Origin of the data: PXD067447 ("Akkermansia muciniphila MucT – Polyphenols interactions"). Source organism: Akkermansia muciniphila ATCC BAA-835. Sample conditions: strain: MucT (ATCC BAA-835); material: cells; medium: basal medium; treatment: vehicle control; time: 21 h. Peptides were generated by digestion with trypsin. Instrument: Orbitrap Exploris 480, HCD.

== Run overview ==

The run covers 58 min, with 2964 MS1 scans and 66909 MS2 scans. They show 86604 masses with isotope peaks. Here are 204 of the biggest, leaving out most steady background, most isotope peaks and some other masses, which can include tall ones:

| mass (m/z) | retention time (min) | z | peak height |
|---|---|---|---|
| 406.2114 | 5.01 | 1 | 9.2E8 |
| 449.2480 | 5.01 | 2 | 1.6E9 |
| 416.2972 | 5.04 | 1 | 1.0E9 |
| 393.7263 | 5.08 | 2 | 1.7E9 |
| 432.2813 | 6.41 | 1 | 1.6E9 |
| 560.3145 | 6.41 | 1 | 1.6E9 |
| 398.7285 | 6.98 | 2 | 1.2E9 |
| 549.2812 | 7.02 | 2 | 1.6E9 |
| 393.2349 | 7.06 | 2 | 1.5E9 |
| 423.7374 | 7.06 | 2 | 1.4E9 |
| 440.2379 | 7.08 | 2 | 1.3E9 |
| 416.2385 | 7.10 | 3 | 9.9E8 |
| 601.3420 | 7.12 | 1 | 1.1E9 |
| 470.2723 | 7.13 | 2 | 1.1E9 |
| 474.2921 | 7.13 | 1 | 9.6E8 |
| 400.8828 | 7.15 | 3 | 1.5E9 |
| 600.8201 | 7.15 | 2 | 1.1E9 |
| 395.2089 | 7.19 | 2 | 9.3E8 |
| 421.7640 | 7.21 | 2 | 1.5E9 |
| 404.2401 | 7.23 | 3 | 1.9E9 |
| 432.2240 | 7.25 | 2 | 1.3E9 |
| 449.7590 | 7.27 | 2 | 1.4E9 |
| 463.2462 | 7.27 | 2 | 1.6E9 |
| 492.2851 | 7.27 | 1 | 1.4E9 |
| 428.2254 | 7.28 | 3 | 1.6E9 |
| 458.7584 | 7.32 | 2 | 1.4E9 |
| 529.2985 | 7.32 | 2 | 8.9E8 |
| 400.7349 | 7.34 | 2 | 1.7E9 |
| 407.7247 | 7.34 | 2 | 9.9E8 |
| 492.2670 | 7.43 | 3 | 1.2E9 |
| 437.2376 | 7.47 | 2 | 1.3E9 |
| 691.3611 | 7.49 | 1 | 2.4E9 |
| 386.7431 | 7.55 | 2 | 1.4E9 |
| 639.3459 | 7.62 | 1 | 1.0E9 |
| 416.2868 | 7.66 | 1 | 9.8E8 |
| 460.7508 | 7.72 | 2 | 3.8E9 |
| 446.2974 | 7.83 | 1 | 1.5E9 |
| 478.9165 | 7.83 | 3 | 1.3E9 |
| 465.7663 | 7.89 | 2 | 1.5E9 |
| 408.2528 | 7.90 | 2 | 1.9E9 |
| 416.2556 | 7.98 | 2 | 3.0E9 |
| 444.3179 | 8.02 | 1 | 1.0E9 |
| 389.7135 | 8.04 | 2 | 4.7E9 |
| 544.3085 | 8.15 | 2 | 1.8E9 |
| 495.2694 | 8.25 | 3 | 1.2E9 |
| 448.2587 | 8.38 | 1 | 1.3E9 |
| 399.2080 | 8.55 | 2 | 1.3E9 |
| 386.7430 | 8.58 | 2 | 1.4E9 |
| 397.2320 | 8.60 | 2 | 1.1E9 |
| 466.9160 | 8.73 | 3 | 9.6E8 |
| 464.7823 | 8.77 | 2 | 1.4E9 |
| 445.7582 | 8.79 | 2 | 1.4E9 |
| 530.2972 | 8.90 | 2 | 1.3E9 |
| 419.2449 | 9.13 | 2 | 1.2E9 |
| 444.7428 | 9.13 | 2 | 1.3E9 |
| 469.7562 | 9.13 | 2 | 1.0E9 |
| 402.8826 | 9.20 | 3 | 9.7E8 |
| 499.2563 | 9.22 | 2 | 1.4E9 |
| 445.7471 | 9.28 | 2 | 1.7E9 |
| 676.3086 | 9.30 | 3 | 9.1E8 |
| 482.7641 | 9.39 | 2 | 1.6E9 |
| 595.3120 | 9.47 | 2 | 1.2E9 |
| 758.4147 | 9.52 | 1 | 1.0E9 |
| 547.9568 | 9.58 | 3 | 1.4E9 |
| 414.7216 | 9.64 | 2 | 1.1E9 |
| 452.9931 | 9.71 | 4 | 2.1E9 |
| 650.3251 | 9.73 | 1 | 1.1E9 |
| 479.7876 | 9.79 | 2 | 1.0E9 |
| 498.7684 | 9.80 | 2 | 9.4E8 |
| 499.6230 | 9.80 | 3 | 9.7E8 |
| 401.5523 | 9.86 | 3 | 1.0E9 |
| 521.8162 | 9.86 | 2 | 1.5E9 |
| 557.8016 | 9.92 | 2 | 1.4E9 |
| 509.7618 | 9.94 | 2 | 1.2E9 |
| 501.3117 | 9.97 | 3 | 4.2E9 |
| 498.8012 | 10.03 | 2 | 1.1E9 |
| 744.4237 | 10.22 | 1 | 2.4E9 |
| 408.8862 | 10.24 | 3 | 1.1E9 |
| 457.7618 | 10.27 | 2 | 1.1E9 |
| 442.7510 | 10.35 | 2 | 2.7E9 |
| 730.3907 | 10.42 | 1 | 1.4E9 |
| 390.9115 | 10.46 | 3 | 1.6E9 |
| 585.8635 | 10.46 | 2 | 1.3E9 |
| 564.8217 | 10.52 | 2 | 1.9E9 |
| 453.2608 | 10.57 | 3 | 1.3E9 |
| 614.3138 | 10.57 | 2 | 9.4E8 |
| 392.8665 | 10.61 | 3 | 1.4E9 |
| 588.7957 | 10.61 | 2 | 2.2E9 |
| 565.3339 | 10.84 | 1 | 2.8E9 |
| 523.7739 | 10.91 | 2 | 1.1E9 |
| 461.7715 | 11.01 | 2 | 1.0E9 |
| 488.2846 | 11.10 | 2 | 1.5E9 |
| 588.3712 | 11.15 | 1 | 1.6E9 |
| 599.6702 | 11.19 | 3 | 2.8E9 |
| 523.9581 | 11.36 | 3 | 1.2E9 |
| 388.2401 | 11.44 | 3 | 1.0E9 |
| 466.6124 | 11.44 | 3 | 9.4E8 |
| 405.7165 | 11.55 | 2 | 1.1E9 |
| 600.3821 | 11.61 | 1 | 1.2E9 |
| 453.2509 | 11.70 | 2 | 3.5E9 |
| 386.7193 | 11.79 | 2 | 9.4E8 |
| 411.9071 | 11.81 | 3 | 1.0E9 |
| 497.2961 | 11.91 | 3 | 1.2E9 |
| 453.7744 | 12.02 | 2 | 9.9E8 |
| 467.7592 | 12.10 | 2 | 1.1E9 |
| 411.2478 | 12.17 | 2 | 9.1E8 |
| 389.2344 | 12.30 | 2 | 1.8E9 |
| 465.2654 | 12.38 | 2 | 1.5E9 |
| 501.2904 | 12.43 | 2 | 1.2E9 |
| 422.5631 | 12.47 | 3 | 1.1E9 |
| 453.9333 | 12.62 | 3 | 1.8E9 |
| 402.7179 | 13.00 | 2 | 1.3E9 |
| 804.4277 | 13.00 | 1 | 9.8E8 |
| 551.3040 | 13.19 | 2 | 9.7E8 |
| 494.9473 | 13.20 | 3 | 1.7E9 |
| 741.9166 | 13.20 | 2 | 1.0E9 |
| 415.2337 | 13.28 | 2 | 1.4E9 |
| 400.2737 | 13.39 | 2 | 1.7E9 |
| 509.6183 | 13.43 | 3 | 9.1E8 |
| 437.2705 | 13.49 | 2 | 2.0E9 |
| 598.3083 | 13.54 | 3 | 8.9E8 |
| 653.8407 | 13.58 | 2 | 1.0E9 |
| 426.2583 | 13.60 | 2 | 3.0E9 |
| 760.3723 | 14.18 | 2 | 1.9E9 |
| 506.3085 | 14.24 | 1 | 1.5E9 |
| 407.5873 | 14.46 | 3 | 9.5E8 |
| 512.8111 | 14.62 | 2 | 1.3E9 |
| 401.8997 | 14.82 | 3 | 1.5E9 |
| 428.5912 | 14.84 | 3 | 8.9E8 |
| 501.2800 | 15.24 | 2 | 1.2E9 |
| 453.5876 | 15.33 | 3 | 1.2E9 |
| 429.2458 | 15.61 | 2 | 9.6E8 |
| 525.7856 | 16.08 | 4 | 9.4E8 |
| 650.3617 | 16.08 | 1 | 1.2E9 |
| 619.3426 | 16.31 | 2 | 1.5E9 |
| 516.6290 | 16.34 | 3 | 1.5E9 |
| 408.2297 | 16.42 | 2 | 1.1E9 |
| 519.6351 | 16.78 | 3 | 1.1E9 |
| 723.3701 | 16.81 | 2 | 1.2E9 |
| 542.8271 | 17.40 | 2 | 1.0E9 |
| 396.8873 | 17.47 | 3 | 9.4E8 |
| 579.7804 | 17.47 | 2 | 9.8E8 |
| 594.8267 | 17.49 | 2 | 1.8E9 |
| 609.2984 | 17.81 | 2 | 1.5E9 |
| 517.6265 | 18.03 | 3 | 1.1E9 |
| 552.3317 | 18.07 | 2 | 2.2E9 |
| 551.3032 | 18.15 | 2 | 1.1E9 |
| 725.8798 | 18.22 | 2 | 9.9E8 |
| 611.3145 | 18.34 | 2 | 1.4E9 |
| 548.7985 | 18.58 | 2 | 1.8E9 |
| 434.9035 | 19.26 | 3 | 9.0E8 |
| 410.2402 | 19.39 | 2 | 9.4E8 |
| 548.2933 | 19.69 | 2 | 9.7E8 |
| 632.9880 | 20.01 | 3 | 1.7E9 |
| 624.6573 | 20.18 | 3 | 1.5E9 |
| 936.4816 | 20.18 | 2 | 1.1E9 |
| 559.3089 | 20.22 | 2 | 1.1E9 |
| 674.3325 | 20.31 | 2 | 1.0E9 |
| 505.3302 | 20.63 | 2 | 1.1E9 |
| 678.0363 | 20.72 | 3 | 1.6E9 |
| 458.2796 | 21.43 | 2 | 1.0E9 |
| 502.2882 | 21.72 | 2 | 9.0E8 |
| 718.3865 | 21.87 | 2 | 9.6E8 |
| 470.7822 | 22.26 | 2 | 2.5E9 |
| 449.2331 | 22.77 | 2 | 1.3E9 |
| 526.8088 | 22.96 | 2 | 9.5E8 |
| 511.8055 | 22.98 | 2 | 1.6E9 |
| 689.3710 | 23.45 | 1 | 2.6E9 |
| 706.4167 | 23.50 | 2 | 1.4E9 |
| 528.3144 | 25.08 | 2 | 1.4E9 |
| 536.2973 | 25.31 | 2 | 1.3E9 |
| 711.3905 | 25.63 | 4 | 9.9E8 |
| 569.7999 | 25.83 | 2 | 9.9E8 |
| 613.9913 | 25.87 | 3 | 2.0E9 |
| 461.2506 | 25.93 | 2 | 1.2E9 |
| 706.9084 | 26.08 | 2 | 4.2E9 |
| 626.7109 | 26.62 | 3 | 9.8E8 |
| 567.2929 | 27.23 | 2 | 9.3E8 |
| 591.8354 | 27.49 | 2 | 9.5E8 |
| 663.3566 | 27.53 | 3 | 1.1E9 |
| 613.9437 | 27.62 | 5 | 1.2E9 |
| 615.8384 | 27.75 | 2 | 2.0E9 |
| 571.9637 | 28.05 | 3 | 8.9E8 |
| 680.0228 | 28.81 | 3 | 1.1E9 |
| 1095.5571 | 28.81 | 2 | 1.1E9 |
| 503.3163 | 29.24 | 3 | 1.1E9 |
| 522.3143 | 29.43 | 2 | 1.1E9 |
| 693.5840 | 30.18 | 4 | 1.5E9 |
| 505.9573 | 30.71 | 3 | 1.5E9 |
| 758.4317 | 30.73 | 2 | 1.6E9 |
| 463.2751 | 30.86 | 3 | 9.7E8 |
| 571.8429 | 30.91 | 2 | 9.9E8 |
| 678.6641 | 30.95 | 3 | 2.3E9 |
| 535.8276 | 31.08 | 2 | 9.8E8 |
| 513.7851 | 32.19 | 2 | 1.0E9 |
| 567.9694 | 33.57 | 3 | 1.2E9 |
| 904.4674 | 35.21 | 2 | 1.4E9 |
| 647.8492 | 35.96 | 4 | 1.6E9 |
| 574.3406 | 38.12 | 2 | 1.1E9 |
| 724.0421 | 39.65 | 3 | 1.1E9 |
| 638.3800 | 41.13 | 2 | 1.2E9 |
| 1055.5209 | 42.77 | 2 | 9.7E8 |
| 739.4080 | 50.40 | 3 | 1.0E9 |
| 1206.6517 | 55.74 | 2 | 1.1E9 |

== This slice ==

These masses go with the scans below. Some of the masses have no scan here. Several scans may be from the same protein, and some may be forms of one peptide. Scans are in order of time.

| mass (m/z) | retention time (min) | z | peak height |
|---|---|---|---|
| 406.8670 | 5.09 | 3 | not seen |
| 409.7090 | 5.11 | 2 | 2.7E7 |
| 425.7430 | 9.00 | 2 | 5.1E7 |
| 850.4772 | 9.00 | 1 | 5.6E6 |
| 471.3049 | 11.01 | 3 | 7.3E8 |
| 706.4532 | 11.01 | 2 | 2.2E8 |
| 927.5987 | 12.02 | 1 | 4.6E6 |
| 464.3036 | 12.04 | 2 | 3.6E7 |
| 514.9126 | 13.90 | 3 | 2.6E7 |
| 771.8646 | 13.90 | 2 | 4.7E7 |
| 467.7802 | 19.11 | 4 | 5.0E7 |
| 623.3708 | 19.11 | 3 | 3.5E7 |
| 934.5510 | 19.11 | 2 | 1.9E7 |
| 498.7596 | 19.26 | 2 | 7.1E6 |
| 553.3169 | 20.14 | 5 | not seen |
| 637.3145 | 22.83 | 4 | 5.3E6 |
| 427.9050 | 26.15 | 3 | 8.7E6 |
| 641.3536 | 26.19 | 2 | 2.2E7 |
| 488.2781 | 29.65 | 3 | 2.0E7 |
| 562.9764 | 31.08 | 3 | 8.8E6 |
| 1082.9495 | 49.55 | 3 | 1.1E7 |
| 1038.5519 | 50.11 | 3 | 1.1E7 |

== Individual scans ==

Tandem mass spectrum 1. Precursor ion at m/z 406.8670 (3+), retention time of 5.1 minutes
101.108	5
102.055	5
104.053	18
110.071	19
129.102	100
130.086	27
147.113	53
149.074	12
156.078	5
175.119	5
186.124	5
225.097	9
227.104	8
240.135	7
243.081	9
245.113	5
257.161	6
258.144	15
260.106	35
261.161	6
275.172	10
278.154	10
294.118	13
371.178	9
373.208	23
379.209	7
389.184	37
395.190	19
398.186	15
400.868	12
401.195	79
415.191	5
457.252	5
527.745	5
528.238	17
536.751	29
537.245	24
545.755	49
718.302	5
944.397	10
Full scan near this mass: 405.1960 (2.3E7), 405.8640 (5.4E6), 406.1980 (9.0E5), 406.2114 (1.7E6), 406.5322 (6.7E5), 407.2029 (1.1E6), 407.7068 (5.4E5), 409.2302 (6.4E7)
Putative IDs: no confident match

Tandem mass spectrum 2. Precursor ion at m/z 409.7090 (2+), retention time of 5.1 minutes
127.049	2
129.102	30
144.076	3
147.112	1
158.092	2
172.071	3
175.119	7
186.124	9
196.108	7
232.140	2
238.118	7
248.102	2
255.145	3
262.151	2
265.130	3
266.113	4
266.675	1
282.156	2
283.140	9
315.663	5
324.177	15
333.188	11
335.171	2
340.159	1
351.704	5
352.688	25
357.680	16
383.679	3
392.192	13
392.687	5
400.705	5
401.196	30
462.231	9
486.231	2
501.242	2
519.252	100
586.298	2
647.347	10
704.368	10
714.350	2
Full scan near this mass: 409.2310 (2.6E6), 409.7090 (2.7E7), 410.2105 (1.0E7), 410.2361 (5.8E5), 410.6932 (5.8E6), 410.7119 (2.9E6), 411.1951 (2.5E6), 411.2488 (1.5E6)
Putative IDs:
* NGKGEASR (secure, 99%)
Protein: Alpha-galactosidase (Amuc_0855, B2UQF3)
Identified fragments:
144.076  a2
158.092  y1-NH3
172.071  b2
175.119  y1
186.124  internal GK
262.151  y2
282.156  b3-H2O
283.140  b3-NH3
315.663  y6-NH3++
324.177  y6++
333.188  y3
340.159  b4-NH3
352.688  y7++
400.705  precursor-H2O++
401.196  precursor-NH3++
462.231  y4
486.231  b5
501.242  y5-H2O
519.252  y5
647.347  y6
704.368  y7

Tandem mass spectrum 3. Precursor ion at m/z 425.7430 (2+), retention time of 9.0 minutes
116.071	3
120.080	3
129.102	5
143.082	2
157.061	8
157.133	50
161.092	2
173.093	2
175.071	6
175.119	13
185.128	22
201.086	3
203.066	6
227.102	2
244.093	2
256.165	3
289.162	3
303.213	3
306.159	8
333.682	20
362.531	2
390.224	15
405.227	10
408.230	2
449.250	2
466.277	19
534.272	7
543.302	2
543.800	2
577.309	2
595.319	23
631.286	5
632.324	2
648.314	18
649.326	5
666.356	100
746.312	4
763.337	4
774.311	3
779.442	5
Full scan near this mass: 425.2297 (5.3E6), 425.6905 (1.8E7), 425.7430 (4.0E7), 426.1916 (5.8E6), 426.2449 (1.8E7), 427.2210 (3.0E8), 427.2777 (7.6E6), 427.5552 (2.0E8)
Putative IDs:
* ALAEYKR (secure, 99%)
Protein: Alpha-galactosidase (Amuc_0855, B2UQF3)
Identified fragments:
157.133  a2
173.093  internal AE-CO
175.119  y1
185.128  b2
201.086  internal AE
256.165  b3
303.213  y2
333.682  y5++
390.224  y6++
449.250  y3-NH3
466.277  y3
577.309  y4-H2O
595.319  y4
649.326  y5-NH3
666.356  y5
779.442  y6
Apparently also in the isolation window: SDNEVMR/2 at m/z 425.69, with b2 203.066, y2 306.159, y3 405.227, y4 534.272, y5 648.314, y6 763.337

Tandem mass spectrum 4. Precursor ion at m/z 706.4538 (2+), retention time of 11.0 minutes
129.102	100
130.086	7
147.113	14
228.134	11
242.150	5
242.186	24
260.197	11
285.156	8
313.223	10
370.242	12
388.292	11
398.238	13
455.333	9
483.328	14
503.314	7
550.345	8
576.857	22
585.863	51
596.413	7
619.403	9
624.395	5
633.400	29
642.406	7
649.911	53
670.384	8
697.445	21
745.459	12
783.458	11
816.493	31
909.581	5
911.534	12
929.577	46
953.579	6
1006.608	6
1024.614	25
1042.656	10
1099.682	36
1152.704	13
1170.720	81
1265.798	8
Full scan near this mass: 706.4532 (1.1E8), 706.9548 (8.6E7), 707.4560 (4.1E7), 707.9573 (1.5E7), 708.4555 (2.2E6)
Putative IDs:
* IKAGILANKDKIK (secure, 99%)
Protein: Thioredoxin domain (Amuc_0147, B2ULU7)
Identified fragments:
129.102  y1-H2O
130.086  y1-NH3
147.113  y1
242.150  internal AGI
242.186  b2
260.197  y2
313.223  b3
370.242  b4
388.292  y3
455.333  a5
483.328  b5
503.314  y4
550.345  y10++
576.857  b11++
585.863  y11++
596.413  b6
624.395  b12-H2O++
633.400  b12++
649.911  y12++
697.445  precursor-H2O++
745.459  y6
816.493  y7
909.581  b9
929.577  y8
1006.608  b10-H2O
1024.614  b10
1042.656  y9
1099.682  y10
1152.704  b11
1170.720  y11
1265.798  b12

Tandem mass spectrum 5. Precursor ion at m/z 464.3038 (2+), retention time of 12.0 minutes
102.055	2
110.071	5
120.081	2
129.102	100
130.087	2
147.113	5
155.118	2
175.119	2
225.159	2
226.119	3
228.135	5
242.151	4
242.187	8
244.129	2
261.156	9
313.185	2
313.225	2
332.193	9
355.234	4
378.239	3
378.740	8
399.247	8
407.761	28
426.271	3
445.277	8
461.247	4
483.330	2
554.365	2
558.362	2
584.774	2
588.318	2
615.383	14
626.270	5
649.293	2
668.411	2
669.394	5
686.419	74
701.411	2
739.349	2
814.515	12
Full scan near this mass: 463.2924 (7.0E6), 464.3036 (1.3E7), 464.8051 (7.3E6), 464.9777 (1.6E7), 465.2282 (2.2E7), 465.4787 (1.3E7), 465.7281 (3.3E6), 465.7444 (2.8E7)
Compared with scan 4, this peptide measures about 484.30 Da lighter. Shared peaks include that scan's b2, b3, b5 and y1. Moved by the same mass: that scan's y6 to 261.156 (y2 here), y7 to 332.193 (y3 here), y8 to 445.277 (y4 here), y9 to 558.362 (y5 here), y10 to 615.383 (y6 here).
Putative IDs:
* IKAGILANK (secure, 99%)
Protein: Thioredoxin domain (Amuc_0147, B2ULU7)
Identified fragments:
129.102  y1-H2O
130.087  y1-NH3
147.113  y1
225.159  b2-NH3
242.151  internal AGI
242.187  b2
244.129  y2-NH3
261.156  y2
313.225  b3
332.193  y3
355.234  internal AGIL
399.247  y8-NH3++
407.761  y8++
445.277  y4
483.330  b5
558.362  y5
615.383  y6
669.394  y7-NH3
686.419  y7
814.515  y8

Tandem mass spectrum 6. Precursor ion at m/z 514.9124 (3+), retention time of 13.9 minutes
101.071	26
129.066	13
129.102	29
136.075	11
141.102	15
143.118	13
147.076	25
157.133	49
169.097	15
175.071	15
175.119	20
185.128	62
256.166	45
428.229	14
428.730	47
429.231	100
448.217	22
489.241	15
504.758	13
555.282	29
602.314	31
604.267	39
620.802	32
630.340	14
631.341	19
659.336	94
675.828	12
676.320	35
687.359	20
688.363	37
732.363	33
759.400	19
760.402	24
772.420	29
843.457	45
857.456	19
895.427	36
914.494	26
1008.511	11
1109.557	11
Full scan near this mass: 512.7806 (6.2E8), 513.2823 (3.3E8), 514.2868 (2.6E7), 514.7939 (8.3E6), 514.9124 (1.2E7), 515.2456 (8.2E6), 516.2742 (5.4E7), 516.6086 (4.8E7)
Putative IDs:
* SSQMTLYKDEQGR (secure, 99%)
Protein: Alpha-galactosidase (Amuc_0855, B2UQF3)
Identified fragments:
101.071  Q immonium
136.075  Y immonium
147.076  a2
175.071  b2
175.119  y1
448.217  y7++
489.241  y4
504.758  y8++
555.282  y9++
604.267  y5
620.802  y10++
675.828  y11-H2O++
676.320  y11-NH3++
732.363  y6
895.427  y7
1008.511  y8
1109.557  y9

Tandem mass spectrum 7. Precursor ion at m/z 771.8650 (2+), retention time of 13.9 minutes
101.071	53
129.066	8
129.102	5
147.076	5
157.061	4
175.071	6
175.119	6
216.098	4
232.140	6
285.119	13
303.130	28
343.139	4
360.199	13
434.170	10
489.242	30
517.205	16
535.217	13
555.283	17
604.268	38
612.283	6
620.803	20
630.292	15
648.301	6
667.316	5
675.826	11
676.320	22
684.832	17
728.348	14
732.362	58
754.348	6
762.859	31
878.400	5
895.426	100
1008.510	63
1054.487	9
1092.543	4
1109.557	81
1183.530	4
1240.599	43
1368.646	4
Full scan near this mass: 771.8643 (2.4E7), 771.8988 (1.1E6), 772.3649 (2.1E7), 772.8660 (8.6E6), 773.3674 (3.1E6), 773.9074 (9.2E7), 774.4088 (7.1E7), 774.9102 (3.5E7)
Same neutral mass as scan 6, at another charge and at about the same time. Recurring here: that scan's y4, y5, y6, y7, y8, y9, y9++ and y10++.
Putative IDs:
* SSQMTLYKDEQGR (secure, 99%)
Protein: Alpha-galactosidase (Amuc_0855, B2UQF3)
Identified fragments:
101.071  Q immonium
147.076  a2
157.061  b2-H2O
175.071  b2
175.119  y1
216.098  internal SQ
232.140  y2
285.119  b3-H2O
303.130  b3
360.199  y3
434.170  b4
489.242  y4
517.205  b5-H2O
535.217  b5
555.283  y9++
604.268  y5
620.803  y10++
630.292  b6-H2O
648.301  b6
675.826  y11-H2O++
676.320  y11-NH3++
684.832  y11++
728.348  y12++
732.362  y6
762.859  precursor-H2O++
878.400  y7-NH3
895.426  y7
1008.510  y8
1054.487  b9
1109.557  y9
1183.530  b10
1240.599  y10
1368.646  y11

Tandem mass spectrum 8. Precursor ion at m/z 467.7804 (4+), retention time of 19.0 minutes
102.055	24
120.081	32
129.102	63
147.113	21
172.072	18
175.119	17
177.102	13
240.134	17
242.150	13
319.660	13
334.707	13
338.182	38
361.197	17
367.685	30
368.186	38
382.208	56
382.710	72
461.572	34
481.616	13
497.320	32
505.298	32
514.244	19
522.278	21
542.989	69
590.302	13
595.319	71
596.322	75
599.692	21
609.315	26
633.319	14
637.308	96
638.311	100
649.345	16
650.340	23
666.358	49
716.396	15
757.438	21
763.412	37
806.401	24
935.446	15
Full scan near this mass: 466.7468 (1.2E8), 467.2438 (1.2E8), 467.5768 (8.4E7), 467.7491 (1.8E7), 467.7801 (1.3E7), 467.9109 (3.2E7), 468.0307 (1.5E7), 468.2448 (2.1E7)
Putative IDs:
* AGILANKDKIKAQIDAAK (probable, 90%)
Protein: Thioredoxin domain (Amuc_0147, B2ULU7)
Identified fragments:
129.102  y1-H2O
147.113  y1
242.150  b3
334.707  b7++
481.616  y13+++
505.298  y14+++
542.989  y15+++
599.692  y17+++
716.396  y7
757.438  y14++
Apparently also in the isolation window: GFRFEPAEKYR/3 at m/z 467.24, with y1 175.119, y2 338.182, b3 361.197, y4 595.319, b5 637.308, y5 666.358, y6 763.412

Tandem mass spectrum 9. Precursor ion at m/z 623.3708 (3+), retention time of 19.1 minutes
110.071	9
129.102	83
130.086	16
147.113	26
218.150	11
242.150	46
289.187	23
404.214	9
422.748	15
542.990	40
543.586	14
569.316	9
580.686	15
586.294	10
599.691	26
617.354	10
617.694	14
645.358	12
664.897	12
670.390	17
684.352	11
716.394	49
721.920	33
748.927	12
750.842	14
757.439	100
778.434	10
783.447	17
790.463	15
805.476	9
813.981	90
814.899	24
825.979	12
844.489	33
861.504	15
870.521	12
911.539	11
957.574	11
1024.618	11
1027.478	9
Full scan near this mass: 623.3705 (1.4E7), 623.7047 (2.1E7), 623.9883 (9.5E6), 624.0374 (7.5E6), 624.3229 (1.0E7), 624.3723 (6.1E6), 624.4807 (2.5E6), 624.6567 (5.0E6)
The same neutral mass as scan 8, in a different charge state and at about the same time. The peaks in common include that scan's b3, y1, y7, y14++, y15+++ and y17+++.
Putative IDs:
* AGILANKDKIKAQIDAAK (secure, 99%)
Protein: Thioredoxin domain (Amuc_0147, B2ULU7)
Identified fragments:
129.102  y1-H2O
130.086  y1-NH3
147.113  y1
218.150  y2
242.150  b3
289.187  y3
404.214  y4
422.748  y8++
542.990  y15+++
580.686  y16+++
599.691  y17+++
617.694  precursor-NH3+++
645.358  y6
664.897  y12++
716.394  y7
721.920  y13++
748.927  y14-NH3++
757.439  y14++
790.463  b15++
813.981  y15++
825.979  b16++
844.489  y8
861.504  b17++
870.521  y16++
911.539  b9
957.574  y9
1024.618  b10

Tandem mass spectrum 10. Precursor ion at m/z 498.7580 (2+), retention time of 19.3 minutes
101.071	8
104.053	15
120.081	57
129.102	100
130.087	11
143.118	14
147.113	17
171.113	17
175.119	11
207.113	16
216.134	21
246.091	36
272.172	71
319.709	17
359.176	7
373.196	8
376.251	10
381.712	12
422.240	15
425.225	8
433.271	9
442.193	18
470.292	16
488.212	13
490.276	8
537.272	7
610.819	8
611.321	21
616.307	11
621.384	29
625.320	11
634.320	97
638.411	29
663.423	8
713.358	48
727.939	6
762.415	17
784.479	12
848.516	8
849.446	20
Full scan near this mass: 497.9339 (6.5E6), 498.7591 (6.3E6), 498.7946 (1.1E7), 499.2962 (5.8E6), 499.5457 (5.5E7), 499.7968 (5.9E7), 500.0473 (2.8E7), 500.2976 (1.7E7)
Putative IDs: not identified

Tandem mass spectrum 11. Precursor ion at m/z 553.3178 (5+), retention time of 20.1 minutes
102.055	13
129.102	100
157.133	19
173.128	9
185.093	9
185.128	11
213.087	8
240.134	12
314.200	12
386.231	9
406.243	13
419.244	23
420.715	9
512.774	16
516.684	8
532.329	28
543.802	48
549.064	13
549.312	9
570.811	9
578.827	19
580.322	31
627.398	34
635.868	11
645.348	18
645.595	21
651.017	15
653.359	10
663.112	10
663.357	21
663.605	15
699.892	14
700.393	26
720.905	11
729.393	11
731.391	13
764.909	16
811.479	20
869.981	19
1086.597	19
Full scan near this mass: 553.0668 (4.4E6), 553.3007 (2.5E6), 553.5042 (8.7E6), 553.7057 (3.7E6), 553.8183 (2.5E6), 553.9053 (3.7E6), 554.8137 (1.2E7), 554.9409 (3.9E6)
Putative IDs: no peptide assigned

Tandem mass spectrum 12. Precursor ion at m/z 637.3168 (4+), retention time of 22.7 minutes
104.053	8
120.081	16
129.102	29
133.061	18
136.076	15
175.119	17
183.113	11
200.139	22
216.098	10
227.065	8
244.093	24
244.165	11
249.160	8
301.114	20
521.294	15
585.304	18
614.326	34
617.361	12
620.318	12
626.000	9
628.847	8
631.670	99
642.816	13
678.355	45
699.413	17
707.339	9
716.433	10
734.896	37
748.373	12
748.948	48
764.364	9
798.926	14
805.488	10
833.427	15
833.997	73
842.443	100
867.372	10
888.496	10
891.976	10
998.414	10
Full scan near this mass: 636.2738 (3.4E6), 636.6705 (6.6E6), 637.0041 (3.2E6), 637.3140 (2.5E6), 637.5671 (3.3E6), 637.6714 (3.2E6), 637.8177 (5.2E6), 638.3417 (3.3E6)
Putative IDs:
* YLVREINMNEDGSLTDVHERR (probable, 90%)
Protein: Alpha-galactosidase (Amuc_0855, B2UQF3)
Identified fragments:
104.053  M immonium
136.076  Y immonium
175.119  y1
249.160  a2
585.304  y10++
642.816  y11++
707.339  y12++
764.364  y13++
888.496  b7

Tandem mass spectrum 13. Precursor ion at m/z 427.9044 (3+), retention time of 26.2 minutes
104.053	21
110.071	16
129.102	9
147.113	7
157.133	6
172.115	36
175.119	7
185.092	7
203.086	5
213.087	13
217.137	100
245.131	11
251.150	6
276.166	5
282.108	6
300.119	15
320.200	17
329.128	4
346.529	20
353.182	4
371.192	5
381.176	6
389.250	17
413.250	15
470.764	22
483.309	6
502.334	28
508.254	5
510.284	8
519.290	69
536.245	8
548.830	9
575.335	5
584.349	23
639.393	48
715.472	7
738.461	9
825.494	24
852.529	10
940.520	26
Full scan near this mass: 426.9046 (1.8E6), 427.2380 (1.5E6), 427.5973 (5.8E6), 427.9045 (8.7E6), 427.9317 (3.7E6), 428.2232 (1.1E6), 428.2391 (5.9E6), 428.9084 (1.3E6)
Putative IDs:
* MIPDSVHLLTR (secure, 99%)
Protein: Alpha-galactosidase (Amuc_0855, B2UQF3)
Identified fragments:
104.053  M immonium
110.071  H immonium
175.119  y1
185.092  internal PD-CO
213.087  internal PD
217.137  a2
245.131  b2
251.150  internal HL
276.166  y2
282.108  internal PDS-H2O
300.119  internal PDS
320.200  y5++
346.529  y9+++
389.250  y3
413.250  y7++
470.764  y8++
502.334  y4
510.284  y9-H2O++
519.290  y9++
536.245  internal PDSVH
639.393  y5
738.461  y6
825.494  y7
940.520  y8

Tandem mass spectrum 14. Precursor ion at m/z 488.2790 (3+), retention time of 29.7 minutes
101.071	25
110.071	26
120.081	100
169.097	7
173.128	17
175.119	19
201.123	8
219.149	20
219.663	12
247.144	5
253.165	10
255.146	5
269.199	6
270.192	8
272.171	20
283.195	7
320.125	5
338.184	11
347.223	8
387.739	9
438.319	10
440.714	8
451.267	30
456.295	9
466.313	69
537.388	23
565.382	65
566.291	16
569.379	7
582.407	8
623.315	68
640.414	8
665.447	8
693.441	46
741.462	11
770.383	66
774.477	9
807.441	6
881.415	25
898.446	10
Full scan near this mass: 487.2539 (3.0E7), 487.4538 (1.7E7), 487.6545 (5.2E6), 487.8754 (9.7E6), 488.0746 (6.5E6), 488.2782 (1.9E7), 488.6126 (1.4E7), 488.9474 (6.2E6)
Putative IDs:
* IRPVVQFGDLYR (secure, 99%)
Protein: Alpha-galactosidase (Amuc_0855, B2UQF3)
Identified fragments:
101.071  Q immonium
120.081  F immonium
175.119  y1
253.165  b2-NH3
270.192  b2
283.195  b5++
320.125  internal FGD
338.184  y2
347.223  b6++
438.319  a4
440.714  y7-H2O++
451.267  y3
466.313  b4
537.388  a5
565.382  b5
566.291  y4
623.315  y5
665.447  a6
693.441  b6
770.383  y6
881.415  y7-NH3
898.446  y7

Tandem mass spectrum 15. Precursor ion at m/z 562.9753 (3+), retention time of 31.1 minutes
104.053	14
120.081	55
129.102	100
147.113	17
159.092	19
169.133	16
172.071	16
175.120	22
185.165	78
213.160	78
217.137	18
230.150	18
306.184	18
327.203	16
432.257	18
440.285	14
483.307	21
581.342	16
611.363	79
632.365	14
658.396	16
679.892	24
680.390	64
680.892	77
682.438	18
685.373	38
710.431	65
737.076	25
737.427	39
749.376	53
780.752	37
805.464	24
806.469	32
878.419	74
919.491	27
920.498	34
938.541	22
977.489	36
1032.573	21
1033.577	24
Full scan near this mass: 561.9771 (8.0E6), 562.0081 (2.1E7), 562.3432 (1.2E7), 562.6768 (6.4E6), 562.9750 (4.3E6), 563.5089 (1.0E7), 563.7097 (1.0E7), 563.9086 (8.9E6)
Putative IDs:
* ARALAQVVEWMKER (secure, 99%)
Protein: dITP/XTP pyrophosphatase (Amuc_0959, B2UQQ6)
Identified fragments:
104.053  M immonium
159.092  W immonium
175.120  y1
306.184  b6++
327.203  internal QVV
432.257  y3
483.307  b5
611.363  b6
682.438  a7
710.431  b7
749.376  y5
878.419  y6
938.541  b9
977.489  y7

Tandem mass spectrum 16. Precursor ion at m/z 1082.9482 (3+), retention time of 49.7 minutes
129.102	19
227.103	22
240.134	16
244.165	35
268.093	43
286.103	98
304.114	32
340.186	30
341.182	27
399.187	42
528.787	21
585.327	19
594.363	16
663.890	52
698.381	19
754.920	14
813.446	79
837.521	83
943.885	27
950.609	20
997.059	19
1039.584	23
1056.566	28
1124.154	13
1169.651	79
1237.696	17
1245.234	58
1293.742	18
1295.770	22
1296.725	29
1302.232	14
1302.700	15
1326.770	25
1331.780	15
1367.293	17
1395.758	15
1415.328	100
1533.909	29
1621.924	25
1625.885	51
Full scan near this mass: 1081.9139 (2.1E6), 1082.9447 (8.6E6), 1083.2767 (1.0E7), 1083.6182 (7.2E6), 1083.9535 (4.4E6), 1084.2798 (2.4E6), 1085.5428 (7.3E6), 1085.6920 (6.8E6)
Putative IDs:
* SLRSQLEELLPELLPSDPTQAIKGTELIR (uncertain, 60%)
* other (uncertain, 40%)
Protein: Uncharacterized protein (Amuc_1993, B2UP33), if the peptide is right
Identified fragments:
340.186  internal LPE
528.787  b9++
585.327  b10++
663.890  y12++
698.381  b12++
754.920  b13++
813.446  y15++
1039.584  y19++
1056.566  b9
1169.651  b10
1326.770  y12
1395.758  b12
1621.924  b14
1625.885  y15

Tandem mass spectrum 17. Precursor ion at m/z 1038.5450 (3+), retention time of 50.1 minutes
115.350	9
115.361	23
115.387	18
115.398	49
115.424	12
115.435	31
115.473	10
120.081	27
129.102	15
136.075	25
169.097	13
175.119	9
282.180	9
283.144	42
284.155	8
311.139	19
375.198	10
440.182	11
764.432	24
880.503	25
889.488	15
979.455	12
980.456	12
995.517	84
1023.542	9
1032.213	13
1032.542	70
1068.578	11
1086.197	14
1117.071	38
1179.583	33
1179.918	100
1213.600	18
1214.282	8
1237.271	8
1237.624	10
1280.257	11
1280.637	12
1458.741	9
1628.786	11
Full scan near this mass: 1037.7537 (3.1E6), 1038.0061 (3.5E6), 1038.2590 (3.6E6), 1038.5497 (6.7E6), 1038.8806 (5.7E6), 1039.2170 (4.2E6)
Putative IDs: none found

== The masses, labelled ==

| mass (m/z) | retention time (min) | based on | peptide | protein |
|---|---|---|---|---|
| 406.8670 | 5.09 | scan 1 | no label | - |
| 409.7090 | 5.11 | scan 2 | NGKGEASR | Alpha-galactosidase (B2UQF3) |
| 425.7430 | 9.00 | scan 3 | ALAEYKR | Alpha-galactosidase (B2UQF3) |
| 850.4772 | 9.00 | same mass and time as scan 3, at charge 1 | ALAEYKR | Alpha-galactosidase (B2UQF3) |
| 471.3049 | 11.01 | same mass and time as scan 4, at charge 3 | IKAGILANKDKIK | Thioredoxin domain (B2ULU7) |
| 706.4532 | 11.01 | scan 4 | IKAGILANKDKIK | Thioredoxin domain (B2ULU7) |
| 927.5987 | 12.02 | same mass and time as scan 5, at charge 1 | IKAGILANK | Thioredoxin domain (B2ULU7) |
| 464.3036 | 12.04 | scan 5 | IKAGILANK | Thioredoxin domain (B2ULU7) |
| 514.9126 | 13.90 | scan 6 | SSQMTLYKDEQGR | Alpha-galactosidase (B2UQF3) |
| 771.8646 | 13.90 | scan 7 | SSQMTLYKDEQGR | Alpha-galactosidase (B2UQF3) |
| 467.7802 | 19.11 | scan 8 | AGILANKDKIKAQIDAAK | Thioredoxin domain (B2ULU7) |
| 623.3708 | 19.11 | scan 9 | AGILANKDKIKAQIDAAK | Thioredoxin domain (B2ULU7) |
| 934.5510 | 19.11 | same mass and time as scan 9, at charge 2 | AGILANKDKIKAQIDAAK | Thioredoxin domain (B2ULU7) |
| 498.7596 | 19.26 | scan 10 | no label | - |
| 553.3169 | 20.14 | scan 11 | no label | - |
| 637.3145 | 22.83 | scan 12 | YLVREINMNEDGSLTDVHERR | Alpha-galactosidase (B2UQF3) |
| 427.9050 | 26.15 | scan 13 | MIPDSVHLLTR | Alpha-galactosidase (B2UQF3) |
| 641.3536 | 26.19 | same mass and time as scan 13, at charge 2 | MIPDSVHLLTR | Alpha-galactosidase (B2UQF3) |
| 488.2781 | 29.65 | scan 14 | IRPVVQFGDLYR | Alpha-galactosidase (B2UQF3) |
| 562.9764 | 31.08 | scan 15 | ARALAQVVEWMKER | dITP/XTP pyrophosphatase (B2UQQ6) |
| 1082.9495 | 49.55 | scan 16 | SLRSQLEELLPELLPSDPTQAIKGTELIR (uncertain) | Uncharacterized protein (B2UP33), if the peptide is right |
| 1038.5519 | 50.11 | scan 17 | no label | - |

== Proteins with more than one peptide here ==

- Scans 2, 3, 6, 7, 12, 13 and 14: 6 peptides of Alpha-galactosidase (Amuc_0855, B2UQF3). These scans cover residues 1-24, 272-279, 593-611 and 660-680 of its 716 residues.
- Scans 4, 5, 8 and 9: 3 peptides of Thioredoxin domain (Amuc_0147, B2ULU7). These scans cover residues 297-316 of its 321 residues.